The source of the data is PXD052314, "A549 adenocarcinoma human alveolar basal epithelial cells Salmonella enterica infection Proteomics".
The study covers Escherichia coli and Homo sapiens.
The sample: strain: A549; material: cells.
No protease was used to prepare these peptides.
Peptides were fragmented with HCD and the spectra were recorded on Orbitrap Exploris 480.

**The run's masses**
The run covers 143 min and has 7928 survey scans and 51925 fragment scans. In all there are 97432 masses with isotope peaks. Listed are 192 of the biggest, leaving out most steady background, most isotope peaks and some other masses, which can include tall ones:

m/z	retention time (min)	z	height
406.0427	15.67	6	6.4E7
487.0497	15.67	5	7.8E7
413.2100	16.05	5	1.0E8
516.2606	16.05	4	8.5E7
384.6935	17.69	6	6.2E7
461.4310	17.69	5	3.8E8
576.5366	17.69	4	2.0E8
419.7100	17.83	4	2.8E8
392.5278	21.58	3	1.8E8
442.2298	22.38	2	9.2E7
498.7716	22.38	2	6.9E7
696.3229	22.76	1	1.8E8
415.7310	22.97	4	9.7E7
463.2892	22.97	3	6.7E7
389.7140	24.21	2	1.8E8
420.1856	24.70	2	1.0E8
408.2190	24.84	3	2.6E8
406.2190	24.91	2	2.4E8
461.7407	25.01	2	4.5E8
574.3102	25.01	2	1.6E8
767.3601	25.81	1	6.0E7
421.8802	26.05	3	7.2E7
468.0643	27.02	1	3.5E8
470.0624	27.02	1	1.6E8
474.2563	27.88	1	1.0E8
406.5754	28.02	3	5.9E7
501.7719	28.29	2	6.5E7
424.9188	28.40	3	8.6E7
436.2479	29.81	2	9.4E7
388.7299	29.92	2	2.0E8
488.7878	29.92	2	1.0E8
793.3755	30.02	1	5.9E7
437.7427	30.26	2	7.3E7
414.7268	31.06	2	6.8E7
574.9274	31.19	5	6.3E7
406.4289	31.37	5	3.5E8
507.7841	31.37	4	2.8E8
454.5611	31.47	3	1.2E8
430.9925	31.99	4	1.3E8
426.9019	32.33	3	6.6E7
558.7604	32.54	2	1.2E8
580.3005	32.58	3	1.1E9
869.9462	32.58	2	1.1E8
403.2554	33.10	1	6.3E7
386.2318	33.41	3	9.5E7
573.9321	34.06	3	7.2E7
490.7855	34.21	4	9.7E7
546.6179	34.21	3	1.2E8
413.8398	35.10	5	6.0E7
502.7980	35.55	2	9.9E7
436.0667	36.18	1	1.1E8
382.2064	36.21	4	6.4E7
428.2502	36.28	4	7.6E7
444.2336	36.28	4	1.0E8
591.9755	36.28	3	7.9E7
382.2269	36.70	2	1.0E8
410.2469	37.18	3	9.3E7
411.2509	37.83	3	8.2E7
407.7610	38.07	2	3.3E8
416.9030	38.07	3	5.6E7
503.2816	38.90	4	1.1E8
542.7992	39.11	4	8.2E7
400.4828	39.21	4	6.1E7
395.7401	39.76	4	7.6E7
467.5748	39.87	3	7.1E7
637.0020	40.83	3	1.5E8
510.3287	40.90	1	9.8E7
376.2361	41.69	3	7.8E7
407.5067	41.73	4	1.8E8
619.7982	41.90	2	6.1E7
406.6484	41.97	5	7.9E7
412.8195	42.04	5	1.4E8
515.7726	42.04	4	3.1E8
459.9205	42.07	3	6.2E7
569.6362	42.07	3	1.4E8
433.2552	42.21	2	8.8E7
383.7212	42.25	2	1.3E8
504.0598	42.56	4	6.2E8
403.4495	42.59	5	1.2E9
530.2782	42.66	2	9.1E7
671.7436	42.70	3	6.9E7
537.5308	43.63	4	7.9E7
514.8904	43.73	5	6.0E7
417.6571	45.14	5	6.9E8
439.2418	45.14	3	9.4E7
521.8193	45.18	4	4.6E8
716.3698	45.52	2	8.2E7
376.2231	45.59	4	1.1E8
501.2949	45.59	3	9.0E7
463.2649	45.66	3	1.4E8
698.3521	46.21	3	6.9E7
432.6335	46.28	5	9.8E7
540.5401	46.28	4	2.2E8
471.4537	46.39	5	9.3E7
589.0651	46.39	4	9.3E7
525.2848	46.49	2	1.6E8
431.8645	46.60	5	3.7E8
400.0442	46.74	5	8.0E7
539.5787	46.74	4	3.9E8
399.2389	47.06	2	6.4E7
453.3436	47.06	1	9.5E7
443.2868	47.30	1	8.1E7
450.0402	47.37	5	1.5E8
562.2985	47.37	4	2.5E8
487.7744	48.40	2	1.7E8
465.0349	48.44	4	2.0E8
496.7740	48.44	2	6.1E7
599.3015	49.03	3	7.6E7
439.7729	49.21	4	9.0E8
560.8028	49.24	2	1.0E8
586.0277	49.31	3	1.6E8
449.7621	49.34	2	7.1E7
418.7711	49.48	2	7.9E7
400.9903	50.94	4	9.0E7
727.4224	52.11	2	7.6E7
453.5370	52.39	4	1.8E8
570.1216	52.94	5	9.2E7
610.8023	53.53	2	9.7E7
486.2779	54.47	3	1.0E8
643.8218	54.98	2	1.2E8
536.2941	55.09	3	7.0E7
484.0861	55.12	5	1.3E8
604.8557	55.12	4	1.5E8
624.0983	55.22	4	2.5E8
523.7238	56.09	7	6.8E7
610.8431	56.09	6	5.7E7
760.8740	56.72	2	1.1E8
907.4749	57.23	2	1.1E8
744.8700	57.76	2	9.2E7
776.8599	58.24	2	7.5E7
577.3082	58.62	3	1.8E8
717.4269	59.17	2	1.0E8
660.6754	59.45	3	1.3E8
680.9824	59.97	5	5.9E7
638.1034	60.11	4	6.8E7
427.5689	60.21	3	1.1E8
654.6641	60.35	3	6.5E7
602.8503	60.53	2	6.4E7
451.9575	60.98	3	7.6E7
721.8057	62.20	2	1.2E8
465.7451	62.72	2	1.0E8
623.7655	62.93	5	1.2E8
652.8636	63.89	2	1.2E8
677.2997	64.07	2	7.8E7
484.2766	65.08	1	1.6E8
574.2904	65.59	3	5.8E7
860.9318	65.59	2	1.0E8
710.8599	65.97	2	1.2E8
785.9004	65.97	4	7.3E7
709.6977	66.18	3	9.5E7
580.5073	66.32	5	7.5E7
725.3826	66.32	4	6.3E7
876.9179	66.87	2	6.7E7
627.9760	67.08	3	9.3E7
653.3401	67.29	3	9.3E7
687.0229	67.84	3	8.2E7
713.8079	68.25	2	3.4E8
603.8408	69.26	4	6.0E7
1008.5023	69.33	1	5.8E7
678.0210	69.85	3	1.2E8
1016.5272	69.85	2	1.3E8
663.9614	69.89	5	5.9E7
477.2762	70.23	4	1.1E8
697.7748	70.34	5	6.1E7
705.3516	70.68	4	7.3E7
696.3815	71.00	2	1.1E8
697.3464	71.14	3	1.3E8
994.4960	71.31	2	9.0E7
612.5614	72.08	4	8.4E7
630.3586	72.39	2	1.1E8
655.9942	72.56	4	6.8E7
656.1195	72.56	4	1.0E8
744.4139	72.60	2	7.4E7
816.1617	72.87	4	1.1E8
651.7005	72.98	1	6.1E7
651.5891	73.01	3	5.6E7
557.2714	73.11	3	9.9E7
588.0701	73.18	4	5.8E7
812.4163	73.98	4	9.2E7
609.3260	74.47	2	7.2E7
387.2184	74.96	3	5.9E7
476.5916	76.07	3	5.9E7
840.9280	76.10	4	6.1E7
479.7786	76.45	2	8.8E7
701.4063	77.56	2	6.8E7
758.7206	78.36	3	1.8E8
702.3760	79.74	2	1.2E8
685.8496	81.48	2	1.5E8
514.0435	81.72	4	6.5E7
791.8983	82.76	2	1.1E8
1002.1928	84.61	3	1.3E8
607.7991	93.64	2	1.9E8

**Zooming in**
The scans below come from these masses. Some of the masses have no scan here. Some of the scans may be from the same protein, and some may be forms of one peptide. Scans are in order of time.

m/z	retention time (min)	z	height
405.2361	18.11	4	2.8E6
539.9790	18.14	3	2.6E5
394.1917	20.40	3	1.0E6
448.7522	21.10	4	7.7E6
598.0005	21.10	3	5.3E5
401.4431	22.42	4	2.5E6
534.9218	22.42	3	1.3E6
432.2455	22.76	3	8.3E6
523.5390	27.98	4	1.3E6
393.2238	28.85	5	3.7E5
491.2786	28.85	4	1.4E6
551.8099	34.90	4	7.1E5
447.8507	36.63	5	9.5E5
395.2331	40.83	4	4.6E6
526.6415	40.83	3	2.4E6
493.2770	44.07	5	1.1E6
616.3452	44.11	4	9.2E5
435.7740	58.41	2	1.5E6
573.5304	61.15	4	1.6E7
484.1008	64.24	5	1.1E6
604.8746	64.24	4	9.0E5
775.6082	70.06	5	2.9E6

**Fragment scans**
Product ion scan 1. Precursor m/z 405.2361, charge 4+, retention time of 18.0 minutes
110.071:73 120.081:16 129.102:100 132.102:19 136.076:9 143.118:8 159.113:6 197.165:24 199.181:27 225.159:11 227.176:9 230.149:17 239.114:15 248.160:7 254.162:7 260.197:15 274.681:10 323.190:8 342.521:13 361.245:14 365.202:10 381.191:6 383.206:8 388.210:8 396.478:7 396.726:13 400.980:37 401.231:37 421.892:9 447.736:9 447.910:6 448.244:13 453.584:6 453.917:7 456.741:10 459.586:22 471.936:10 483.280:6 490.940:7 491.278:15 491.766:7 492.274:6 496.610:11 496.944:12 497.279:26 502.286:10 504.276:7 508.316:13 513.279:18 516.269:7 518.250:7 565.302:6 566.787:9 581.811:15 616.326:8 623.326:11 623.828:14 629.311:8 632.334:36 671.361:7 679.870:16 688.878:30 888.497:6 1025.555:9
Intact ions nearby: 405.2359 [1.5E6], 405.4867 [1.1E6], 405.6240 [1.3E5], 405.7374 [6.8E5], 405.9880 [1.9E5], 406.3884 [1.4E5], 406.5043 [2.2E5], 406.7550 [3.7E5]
Explained peaks: 132.102 y1; 260.197 y2; 361.245 y3; 508.316 y4; 323.190 y5²⁺; 888.497 y7; 1025.555 y8; 513.279 y8²⁺; 342.521 y8³⁺; 581.811 y9²⁺; 388.210 y9³⁺; 632.334 y10²⁺; 421.892 y10³⁺; 688.878 y11²⁺; 459.586 y11³⁺; 497.279 y12³⁺; 679.870 b11²⁺; 453.584 b11³⁺; 504.276 y8-H2O²⁺; 623.326 y10-H2O²⁺; 225.159 b2-NH3; 671.361 b11-NH3²⁺; 400.980 prec-NH3⁴⁺; 199.181 int(LL-CO); 227.176 int(LL); 230.149 int(TK); 239.114 int(TH); 381.191 int(HKD); 518.250 int(HHKD); 110.071 immonium H; 120.081 immonium F; 401.231 prec-NH3⁴⁺ M+1; 453.917 b11³⁺ M+1; 623.828 y10-H2O²⁺ M+1
Putative peptide: KLLTHHKDHFTKL
Confidence: almost certain

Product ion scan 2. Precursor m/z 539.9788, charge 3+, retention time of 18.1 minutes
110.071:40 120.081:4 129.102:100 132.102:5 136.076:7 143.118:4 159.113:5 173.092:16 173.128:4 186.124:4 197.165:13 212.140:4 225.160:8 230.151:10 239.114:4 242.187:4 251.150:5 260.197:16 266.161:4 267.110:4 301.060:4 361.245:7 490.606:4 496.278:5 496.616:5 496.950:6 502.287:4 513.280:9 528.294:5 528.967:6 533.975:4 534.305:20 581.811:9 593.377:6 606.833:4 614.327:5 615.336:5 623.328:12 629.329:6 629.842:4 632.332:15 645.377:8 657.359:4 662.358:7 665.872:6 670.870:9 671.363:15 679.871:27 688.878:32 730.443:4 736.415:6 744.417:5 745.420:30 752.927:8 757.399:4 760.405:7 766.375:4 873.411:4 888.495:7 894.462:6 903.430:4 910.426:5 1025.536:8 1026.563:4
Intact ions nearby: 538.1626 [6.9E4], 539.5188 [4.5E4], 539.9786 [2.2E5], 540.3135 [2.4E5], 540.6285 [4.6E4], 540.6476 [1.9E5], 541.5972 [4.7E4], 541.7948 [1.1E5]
Same neutral mass as scan 1, in a different charge state and at about the same time. Shared peaks include that scan's y1, y2, y3, y7, y8²⁺, y9²⁺, y10²⁺ and y11²⁺.
Explained peaks: 132.102 y1; 260.197 y2; 361.245 y3; 645.377 y5; 760.405 y6; 888.495 y7; 513.280 y8²⁺; 581.811 y9²⁺; 632.332 y10²⁺; 688.878 y11²⁺; 745.420 y12²⁺; 242.187 b2; 593.377 b5; 730.443 b6; 679.871 b11²⁺; 623.328 y10-H2O²⁺; 736.415 y12-H2O²⁺; 225.160 b2-NH3; 670.870 b11-H2O²⁺; 671.363 b11-NH3²⁺; 533.975 prec-H2O³⁺; 534.305 prec-NH3³⁺; 212.140 int(TK-H2O); 230.151 int(TK); 239.114 int(TH); 266.161 int(HK); 110.071 immonium H; 120.081 immonium F
Putative peptide: KLLTHHKDHFTKL
Confidence: almost certain

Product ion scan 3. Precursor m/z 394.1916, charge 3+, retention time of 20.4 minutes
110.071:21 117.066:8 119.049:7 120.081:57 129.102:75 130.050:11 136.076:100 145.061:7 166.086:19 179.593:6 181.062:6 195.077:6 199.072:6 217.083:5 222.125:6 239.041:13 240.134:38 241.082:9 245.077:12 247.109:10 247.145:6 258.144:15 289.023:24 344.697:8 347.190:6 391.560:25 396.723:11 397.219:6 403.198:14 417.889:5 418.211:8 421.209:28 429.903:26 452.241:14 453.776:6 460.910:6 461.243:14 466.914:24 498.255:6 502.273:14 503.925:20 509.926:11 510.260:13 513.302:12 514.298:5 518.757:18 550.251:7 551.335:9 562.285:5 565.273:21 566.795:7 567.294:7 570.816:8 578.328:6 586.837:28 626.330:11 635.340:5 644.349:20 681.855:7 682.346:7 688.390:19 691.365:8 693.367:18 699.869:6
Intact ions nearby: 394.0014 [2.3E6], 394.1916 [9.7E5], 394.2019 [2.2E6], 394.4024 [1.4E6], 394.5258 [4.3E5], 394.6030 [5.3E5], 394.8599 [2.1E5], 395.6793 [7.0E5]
Explained peaks: 418.211 y3; 565.273 y4; 693.367 y5; 347.190 y5²⁺; 396.723 y6²⁺; 461.243 y7²⁺; 518.757 y8²⁺; 145.061 b2; 245.077 y2-NH3; 452.241 y7-H2O²⁺; 117.066 a2; 120.081 immonium F
Putative peptide: GSDEVKFRQD
Confidence: almost certain

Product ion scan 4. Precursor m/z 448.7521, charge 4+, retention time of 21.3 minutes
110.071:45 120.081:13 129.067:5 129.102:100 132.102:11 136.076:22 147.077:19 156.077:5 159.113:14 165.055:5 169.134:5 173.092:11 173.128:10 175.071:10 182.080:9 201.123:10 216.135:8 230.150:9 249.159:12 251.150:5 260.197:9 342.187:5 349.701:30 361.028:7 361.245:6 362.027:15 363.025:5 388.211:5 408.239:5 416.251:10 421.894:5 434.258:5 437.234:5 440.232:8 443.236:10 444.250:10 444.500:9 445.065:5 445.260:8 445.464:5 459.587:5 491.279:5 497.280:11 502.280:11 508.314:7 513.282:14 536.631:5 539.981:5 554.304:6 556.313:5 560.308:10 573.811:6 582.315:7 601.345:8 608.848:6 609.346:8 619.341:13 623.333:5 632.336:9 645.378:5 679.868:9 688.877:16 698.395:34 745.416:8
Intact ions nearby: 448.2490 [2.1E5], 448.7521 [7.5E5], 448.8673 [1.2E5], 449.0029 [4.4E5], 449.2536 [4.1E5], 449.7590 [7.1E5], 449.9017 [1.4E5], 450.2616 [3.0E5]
Relative to scan 1, the neutral mass is about 174.06 Da heavier. The peaks in common include scan 1's y4, y8²⁺, y9³⁺, y10²⁺, y10³⁺, y11²⁺, y11³⁺ and y12³⁺.
Explained peaks: 132.102 y1; 260.197 y2; 361.245 y3; 508.314 y4; 645.378 y5; 513.282 y8²⁺; 388.211 y9³⁺; 632.336 y10²⁺; 421.894 y10³⁺; 688.877 y11²⁺; 459.587 y11³⁺; 745.416 y12²⁺; 497.280 y12³⁺; 539.981 y13³⁺; 175.071 b2; 416.251 b4; 554.304 b14³⁺; 623.333 y10-H2O²⁺; 679.868 y11-H2O²⁺; 147.077 a2; 444.250 prec-H2O⁴⁺; 444.500 prec-NH3⁴⁺; 110.071 immonium H; 120.081 immonium F
Putative peptide: SSKLLTHHKDHFTKL
Confidence: almost certain

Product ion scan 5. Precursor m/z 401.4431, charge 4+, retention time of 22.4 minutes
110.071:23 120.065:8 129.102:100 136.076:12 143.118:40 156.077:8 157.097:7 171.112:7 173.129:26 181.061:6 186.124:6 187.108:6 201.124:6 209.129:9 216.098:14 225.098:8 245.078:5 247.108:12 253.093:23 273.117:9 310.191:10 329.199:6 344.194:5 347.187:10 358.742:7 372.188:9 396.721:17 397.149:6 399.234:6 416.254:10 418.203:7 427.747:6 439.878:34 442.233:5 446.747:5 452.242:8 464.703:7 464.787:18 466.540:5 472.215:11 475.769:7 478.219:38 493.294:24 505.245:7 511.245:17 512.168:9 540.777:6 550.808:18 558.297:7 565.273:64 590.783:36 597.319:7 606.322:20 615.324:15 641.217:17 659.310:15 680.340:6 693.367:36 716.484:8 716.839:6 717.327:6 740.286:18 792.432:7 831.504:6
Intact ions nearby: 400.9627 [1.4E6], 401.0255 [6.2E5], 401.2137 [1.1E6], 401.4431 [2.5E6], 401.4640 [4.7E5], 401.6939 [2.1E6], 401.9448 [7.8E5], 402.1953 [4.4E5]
Compared with scan 3, the neutral mass is about 422.19 Da heavier. The peaks in common include that scan's y3, y4, y5, y5²⁺ and y6²⁺.
Explained peaks: 418.203 y3; 565.273 y4; 693.367 y5; 347.187 y5²⁺; 792.432 y6; 396.721 y6²⁺; 590.783 y10²⁺; 659.310 y11²⁺; 439.878 y11³⁺; 478.219 y12³⁺; 511.245 y13³⁺; 171.112 b2; 245.078 y2-NH3; 452.242 y7-H2O²⁺; 143.118 a2; 397.149 int(DHGS); 110.071 immonium H
Putative peptide: AVDHGSDEVKFRQD
Confidence: almost certain

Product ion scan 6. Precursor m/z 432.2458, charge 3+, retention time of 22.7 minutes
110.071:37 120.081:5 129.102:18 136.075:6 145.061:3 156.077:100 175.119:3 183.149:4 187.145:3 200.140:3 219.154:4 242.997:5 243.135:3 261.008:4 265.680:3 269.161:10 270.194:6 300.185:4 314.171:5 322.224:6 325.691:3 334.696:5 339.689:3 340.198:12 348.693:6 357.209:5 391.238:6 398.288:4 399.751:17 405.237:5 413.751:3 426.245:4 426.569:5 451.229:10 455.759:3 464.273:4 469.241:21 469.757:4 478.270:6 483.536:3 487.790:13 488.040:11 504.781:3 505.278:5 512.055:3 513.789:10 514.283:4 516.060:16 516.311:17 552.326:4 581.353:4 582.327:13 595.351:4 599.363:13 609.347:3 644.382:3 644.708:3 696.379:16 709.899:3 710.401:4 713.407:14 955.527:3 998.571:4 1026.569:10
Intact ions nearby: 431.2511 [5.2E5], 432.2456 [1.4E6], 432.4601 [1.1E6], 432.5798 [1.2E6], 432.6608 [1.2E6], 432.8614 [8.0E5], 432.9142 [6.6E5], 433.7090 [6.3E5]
Explained peaks: 156.077 y1; 269.161 y2; 340.198 y3; 469.241 y4; 582.327 y5; 270.194 b2; 398.288 b3; 599.363 b6; 300.185 b6²⁺; 713.407 b7; 357.209 b7²⁺; 413.751 b8²⁺; 955.527 b9; 478.270 b9²⁺; 1026.569 b10; 513.789 b10²⁺; 451.229 y4-H2O; 219.154 b4-H2O²⁺; 581.353 b6-H2O; 405.237 b8-NH3²⁺; 469.757 b9-NH3²⁺; 504.781 b10-H2O²⁺; 505.278 b10-NH3²⁺; 998.571 a10; 426.245 prec-H2O³⁺; 426.569 prec-NH3³⁺; 145.061 int(GS); 243.135 int(LE); 314.171 int(LEA); 110.071 immonium H
Putative peptide: RLKGSGNLEAIH
Confidence: almost certain

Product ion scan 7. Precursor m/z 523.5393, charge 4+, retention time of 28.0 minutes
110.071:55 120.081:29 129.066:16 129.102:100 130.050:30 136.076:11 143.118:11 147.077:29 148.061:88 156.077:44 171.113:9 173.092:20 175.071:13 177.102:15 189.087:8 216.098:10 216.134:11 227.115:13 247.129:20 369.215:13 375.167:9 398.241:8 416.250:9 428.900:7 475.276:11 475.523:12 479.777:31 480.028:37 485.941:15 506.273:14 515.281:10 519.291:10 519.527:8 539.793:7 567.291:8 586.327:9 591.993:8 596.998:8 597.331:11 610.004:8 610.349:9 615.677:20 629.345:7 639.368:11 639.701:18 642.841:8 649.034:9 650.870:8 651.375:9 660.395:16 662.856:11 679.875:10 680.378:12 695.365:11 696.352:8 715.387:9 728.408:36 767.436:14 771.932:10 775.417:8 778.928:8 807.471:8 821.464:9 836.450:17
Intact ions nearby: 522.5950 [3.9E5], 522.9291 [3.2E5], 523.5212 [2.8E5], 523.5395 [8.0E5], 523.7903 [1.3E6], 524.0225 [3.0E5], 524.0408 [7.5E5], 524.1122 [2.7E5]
Compared with scan 4, this peptide measures about 299.15 Da heavier. Shared peaks include scan 4's b2 and b4. Moved by the same mass, divided by the ion's charge: that scan's y3 to 660.395 (y6 here), y4 to 807.471 (y7 here), y8²⁺ to 662.856 (y11²⁺ here), y12³⁺ to 596.998 (y15³⁺ here), y13³⁺ to 639.701 (y16³⁺ here).
Explained peaks: 148.061 y1; 247.129 y2; 660.395 y6; 807.471 y7; 662.856 y11²⁺; 596.998 y15³⁺; 639.701 y16³⁺; 175.071 b2; 416.250 b4; 767.436 b7; 642.841 b11²⁺; 428.900 b11³⁺; 591.993 b15³⁺; 615.677 b16³⁺; 130.050 y1-H2O; 398.241 b4-H2O; 147.077 a2; 110.071 immonium H; 120.081 immonium F; 597.331 y15³⁺ M+1
Putative peptide: SSKLLTHHKDHFTKLAVE
Confidence: almost certain

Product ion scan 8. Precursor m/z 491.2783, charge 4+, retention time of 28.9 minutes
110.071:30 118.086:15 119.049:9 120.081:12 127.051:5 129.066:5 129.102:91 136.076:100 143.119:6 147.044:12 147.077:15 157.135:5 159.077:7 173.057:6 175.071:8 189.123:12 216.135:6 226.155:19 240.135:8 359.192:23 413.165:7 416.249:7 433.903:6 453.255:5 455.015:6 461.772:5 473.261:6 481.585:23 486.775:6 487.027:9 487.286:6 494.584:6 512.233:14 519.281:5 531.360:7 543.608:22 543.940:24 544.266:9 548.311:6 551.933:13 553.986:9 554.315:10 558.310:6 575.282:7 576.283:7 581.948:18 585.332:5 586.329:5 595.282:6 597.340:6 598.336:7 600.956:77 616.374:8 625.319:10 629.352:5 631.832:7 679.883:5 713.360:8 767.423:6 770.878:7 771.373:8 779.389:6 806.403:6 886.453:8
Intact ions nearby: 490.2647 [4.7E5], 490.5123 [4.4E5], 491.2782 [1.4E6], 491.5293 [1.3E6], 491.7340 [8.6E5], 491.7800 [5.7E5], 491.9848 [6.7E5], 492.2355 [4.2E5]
Relative to scan 7, this peptide measures about 129.04 Da lighter. Shared peaks include that scan's b2 and b4. Moved by the same mass, divided by the ion's charge: scan 7's y2 to 118.086 (y1 here), y6 to 531.360 (y5 here), y11²⁺ to 598.336 (y10²⁺ here), y15³⁺ to 553.986 (y14³⁺ here).
Explained peaks: 118.086 y1; 189.123 y2; 531.360 y5; 598.336 y10²⁺; 553.986 y14³⁺; 175.071 b2; 416.249 b4; 147.077 a2; 486.775 prec-H2O⁴⁺; 487.027 prec-NH3⁴⁺; 110.071 immonium H; 120.081 immonium F; 554.315 y14³⁺ M+1
Putative peptide: SSKLLTHHKDHFTKLAV
Confidence: highly likely

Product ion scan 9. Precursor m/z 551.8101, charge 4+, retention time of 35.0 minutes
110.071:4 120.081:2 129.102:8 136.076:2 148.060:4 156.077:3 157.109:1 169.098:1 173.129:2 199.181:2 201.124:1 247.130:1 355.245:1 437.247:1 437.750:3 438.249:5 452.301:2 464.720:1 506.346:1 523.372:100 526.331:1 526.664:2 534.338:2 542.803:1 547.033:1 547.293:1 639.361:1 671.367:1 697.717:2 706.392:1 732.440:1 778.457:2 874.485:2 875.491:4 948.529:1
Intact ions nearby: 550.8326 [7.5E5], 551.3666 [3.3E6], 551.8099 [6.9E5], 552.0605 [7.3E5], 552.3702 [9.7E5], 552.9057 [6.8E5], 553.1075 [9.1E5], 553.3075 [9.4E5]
Explained peaks: 148.060 y1; 247.130 y2; 697.717 y18³⁺; 201.124 b2; 173.129 a2; 110.071 immonium H; 120.081 immonium F
Putative peptide: LSSKLLTHHKDHFTKLAVE
Confidence: about even

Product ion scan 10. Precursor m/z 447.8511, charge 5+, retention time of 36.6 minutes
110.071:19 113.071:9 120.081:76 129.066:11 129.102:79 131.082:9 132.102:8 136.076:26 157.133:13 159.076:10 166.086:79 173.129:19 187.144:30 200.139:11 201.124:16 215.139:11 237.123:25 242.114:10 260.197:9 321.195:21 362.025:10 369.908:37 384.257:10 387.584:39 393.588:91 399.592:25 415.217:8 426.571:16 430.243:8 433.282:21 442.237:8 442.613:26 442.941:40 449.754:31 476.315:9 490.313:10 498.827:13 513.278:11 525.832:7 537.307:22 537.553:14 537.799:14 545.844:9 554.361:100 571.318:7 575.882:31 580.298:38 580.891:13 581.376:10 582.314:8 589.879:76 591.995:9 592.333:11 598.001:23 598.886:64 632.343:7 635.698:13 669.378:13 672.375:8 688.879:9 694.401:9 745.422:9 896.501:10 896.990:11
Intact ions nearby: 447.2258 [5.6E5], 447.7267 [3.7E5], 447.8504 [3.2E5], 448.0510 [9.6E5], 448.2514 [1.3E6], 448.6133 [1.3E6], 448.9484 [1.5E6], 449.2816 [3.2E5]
Against scan 4, this peptide measures about 443.24 Da heavier. Shared peaks include scan 4's y1, y2, y8²⁺, y10²⁺, y11²⁺ and y12²⁺.
Explained peaks: 132.102 y1; 260.197 y2; 513.278 y8²⁺; 632.343 y10²⁺; 688.879 y11²⁺; 745.422 y12²⁺; 896.501 y15²⁺; 598.001 y15³⁺; 635.698 y16³⁺; 669.378 y17³⁺; 129.066 b2; 430.243 b9²⁺; 537.307 b11²⁺; 110.071 immonium H; 120.081 immonium F
Putative peptide: AGTTLSSKLLTHHKDHFTKL
Confidence: almost certain

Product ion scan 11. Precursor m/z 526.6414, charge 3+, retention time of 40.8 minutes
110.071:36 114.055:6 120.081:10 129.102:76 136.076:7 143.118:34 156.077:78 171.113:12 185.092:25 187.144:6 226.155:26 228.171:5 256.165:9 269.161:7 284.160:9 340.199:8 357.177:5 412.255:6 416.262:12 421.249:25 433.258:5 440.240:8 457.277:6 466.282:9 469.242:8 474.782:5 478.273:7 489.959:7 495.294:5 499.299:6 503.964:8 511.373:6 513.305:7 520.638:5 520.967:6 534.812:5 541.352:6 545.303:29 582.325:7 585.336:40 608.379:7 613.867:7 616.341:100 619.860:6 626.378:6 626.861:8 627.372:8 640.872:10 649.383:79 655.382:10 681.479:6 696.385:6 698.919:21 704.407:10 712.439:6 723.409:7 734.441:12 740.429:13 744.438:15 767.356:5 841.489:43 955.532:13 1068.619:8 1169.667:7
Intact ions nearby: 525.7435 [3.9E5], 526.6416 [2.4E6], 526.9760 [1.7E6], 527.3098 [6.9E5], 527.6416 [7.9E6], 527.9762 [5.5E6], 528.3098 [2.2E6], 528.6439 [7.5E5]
Relative to scan 6, the neutral mass is about 283.19 Da heavier. Recurring here: scan 6's y1, y2, y3, y4 and y5. Shifted by that mass, divided by the ion's charge: that scan's b3 to 681.479 (b6 here), b9²⁺ to 619.860 (b12²⁺ here), b10²⁺ to 655.382 (b13²⁺ here).
Explained peaks: 156.077 y1; 269.161 y2; 340.199 y3; 469.242 y4; 582.325 y5; 704.407 y13²⁺; 171.113 b2; 681.479 b6; 619.860 b12²⁺; 655.382 b13²⁺; 143.118 a2; 520.638 prec-H2O³⁺; 520.967 prec-NH3³⁺; 357.177 int(NLE); 511.373 int(LRLK); 110.071 immonium H
Putative peptide: AVLRLKGSGNLEAIH
Confidence: almost certain

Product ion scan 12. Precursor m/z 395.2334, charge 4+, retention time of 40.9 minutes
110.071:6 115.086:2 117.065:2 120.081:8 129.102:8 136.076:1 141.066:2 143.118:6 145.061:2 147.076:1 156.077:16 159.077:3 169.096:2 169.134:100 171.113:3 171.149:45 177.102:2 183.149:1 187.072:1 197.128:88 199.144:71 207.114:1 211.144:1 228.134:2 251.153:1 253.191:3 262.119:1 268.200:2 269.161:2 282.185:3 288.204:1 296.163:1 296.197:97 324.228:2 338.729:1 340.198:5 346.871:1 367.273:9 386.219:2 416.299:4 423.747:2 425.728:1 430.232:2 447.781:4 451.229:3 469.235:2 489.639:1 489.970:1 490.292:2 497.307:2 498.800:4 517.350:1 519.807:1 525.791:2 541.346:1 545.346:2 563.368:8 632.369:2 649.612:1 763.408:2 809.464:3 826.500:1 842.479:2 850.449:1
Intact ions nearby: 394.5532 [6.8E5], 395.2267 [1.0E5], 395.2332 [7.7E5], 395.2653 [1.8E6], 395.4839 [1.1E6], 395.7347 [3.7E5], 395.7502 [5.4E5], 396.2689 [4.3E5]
Same neutral mass as scan 11, in a different charge state and at about the same time. The peaks in common include that scan's b2, y1, y2 and y3.
Explained peaks: 156.077 y1; 269.161 y2; 340.198 y3; 171.113 b2; 498.800 b10²⁺; 451.229 y4-H2O; 490.292 b10-NH3²⁺; 143.118 a2; 110.071 immonium H
Putative peptide: AVLRLKGSGNLEAIH
Confidence: highly likely

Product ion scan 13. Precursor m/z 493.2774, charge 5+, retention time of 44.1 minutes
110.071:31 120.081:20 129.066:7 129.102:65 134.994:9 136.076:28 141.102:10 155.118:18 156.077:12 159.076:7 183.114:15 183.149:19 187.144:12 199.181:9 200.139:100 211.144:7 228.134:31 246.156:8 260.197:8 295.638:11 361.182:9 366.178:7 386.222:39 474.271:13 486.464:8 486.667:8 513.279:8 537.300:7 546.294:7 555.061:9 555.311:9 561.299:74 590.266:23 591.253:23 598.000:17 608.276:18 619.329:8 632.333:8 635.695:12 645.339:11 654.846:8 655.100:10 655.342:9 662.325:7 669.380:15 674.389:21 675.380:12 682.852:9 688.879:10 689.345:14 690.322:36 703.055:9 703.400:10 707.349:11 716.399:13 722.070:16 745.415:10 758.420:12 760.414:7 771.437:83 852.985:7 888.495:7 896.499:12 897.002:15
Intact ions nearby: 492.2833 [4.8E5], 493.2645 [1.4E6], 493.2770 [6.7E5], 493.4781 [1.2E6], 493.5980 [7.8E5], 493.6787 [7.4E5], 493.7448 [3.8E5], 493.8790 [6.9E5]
Compared with scan 10, the neutral mass is about 227.13 Da heavier. Shared peaks include scan 10's y8²⁺, y10²⁺, y11²⁺, y12²⁺, y15²⁺, y15³⁺, y16³⁺ and y17³⁺.
Explained peaks: 260.197 y2; 888.495 y7; 513.279 y8²⁺; 632.333 y10²⁺; 688.879 y11²⁺; 745.415 y12²⁺; 852.985 y14²⁺; 896.499 y15²⁺; 598.000 y15³⁺; 635.695 y16³⁺; 669.380 y17³⁺; 703.055 y18³⁺; 722.070 y19³⁺; 228.134 b2; 200.139 a2; 110.071 immonium H; 120.081 immonium F; 897.002 y15²⁺ M+1
Putative peptide: NIAGTTLSSKLLTHHKDHFTKL
Confidence: almost certain

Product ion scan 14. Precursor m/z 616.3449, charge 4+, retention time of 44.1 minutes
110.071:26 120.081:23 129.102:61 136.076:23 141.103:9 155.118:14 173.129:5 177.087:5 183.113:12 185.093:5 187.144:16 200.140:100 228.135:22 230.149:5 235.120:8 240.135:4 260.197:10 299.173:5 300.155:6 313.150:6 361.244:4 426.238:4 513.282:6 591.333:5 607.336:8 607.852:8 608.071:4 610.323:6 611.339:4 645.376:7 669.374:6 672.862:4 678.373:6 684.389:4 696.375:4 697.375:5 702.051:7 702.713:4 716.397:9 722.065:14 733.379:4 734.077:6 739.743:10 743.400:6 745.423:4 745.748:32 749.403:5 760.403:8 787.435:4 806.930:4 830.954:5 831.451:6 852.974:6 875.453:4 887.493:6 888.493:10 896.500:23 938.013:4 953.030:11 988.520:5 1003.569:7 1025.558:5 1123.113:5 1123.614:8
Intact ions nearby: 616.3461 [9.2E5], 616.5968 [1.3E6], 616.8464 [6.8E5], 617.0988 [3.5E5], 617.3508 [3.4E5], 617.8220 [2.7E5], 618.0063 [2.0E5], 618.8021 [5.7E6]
Same neutral mass as scan 13, in a different charge state and at about the same time. Shared peaks include that scan's y2, y7, y8²⁺, y12²⁺, y14²⁺, y15²⁺, y17³⁺ and y19³⁺.
Explained peaks: 260.197 y2; 361.244 y3; 645.376 y5; 760.403 y6; 888.493 y7; 1025.558 y8; 513.282 y8²⁺; 745.423 y12²⁺; 852.974 y14²⁺; 896.500 y15²⁺; 953.030 y16²⁺; 1003.569 y17²⁺; 669.374 y17³⁺; 722.065 y19³⁺; 745.748 y20³⁺; 228.135 b2; 299.173 b3; 887.493 y15-H2O²⁺; 200.140 a2; 230.149 int(TK); 110.071 immonium H; 120.081 immonium F
Putative peptide: NIAGTTLSSKLLTHHKDHFTKL
Confidence: almost certain

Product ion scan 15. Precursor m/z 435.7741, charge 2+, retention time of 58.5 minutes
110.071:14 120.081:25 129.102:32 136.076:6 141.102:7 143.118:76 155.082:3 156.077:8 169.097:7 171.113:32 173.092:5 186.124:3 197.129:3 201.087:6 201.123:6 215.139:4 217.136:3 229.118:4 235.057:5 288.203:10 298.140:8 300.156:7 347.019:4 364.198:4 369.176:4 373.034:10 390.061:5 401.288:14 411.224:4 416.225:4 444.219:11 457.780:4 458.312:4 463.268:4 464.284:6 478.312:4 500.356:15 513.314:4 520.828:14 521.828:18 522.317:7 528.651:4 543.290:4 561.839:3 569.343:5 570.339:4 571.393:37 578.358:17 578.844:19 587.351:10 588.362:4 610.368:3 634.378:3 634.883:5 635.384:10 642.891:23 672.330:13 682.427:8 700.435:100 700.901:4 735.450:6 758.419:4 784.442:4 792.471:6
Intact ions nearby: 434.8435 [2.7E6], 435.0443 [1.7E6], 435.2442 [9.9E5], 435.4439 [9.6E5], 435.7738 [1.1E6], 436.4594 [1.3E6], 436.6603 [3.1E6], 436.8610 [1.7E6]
Explained peaks: 288.203 y2; 401.288 y3; 500.356 y4; 571.393 y5; 700.435 y6; 171.113 b2; 300.156 b3; 682.427 y6-H2O; 143.118 a2; 173.092 int(EA-CO); 201.087 int(EA); 201.123 int(VE-CO); 229.118 int(VE)
Putative peptide: AVEAVLRL
Confidence: highly likely

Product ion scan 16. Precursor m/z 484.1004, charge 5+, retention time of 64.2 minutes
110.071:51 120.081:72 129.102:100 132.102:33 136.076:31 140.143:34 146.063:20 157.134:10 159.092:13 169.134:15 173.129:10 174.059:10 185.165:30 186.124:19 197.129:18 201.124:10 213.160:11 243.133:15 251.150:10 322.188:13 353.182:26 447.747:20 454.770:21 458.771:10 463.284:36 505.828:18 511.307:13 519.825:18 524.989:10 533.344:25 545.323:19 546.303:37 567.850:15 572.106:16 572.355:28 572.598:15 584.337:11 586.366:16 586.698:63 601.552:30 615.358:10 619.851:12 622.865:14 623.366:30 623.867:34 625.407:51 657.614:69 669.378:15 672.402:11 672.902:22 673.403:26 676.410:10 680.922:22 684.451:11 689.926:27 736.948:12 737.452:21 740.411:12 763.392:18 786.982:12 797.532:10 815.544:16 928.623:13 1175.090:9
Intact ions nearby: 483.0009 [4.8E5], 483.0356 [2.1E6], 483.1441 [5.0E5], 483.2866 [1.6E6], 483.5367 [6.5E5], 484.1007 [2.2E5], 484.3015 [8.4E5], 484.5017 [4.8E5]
Explained peaks: 132.102 y1; 815.544 y8; 928.623 y9; 533.344 y10²⁺; 625.407 y12²⁺; 689.926 y13²⁺; 213.160 b2; 463.284 b9²⁺; 519.825 b10²⁺; 676.410 b13²⁺; 572.355 b16³⁺; 201.124 y2-H2O; 684.451 y7-H2O; 797.532 y8-H2O; 680.922 y13-H2O²⁺; 454.770 b9-NH3²⁺; 511.307 b10-NH3²⁺; 185.165 a2; 322.188 int(AIH); 110.071 immonium H
Putative peptide: VLRLKGSGNLEAIHIIKKLGGSL
Confidence: highly likely

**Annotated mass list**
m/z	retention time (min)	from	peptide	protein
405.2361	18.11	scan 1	KLLTHHKDHFTKL	CCT2
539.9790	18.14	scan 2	KLLTHHKDHFTKL	CCT2
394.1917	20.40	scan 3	GSDEVKFRQD	CCT2
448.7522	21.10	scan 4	SSKLLTHHKDHFTKL	CCT2
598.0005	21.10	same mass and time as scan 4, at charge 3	SSKLLTHHKDHFTKL	CCT2
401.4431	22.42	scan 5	AVDHGSDEVKFRQD	CCT2
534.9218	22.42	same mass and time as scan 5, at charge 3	AVDHGSDEVKFRQD	CCT2
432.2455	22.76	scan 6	RLKGSGNLEAIH	CCT2
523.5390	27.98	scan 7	SSKLLTHHKDHFTKLAVE	CCT2
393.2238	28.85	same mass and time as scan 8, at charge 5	SSKLLTHHKDHFTKLAV	CCT2
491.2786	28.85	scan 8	SSKLLTHHKDHFTKLAV	CCT2
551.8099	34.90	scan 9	LSSKLLTHHKDHFTKLAVE (uncertain)	CCT2, if the peptide is right
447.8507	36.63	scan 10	AGTTLSSKLLTHHKDHFTKL	CCT2
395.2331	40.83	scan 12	AVLRLKGSGNLEAIH	CCT2
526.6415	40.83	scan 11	AVLRLKGSGNLEAIH	CCT2
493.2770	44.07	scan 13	NIAGTTLSSKLLTHHKDHFTKL	CCT2
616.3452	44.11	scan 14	NIAGTTLSSKLLTHHKDHFTKL	CCT2
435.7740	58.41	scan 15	AVEAVLRL	CCT2
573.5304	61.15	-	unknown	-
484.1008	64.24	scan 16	VLRLKGSGNLEAIHIIKKLGGSL	CCT2
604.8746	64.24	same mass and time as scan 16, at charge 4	VLRLKGSGNLEAIHIIKKLGGSL	CCT2
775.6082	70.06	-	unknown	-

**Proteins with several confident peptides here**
- Scans 1, 2, 3, 4, 5, 6, 7, 8, 10, 11, 12, 13, 14, 15 and 16: 12 peptides of T-complex protein 1 subunit beta (CCT2, P78371). These scans cover residues 145-158 and 161-209 of its 535 residues. Scan 9 may belong here too.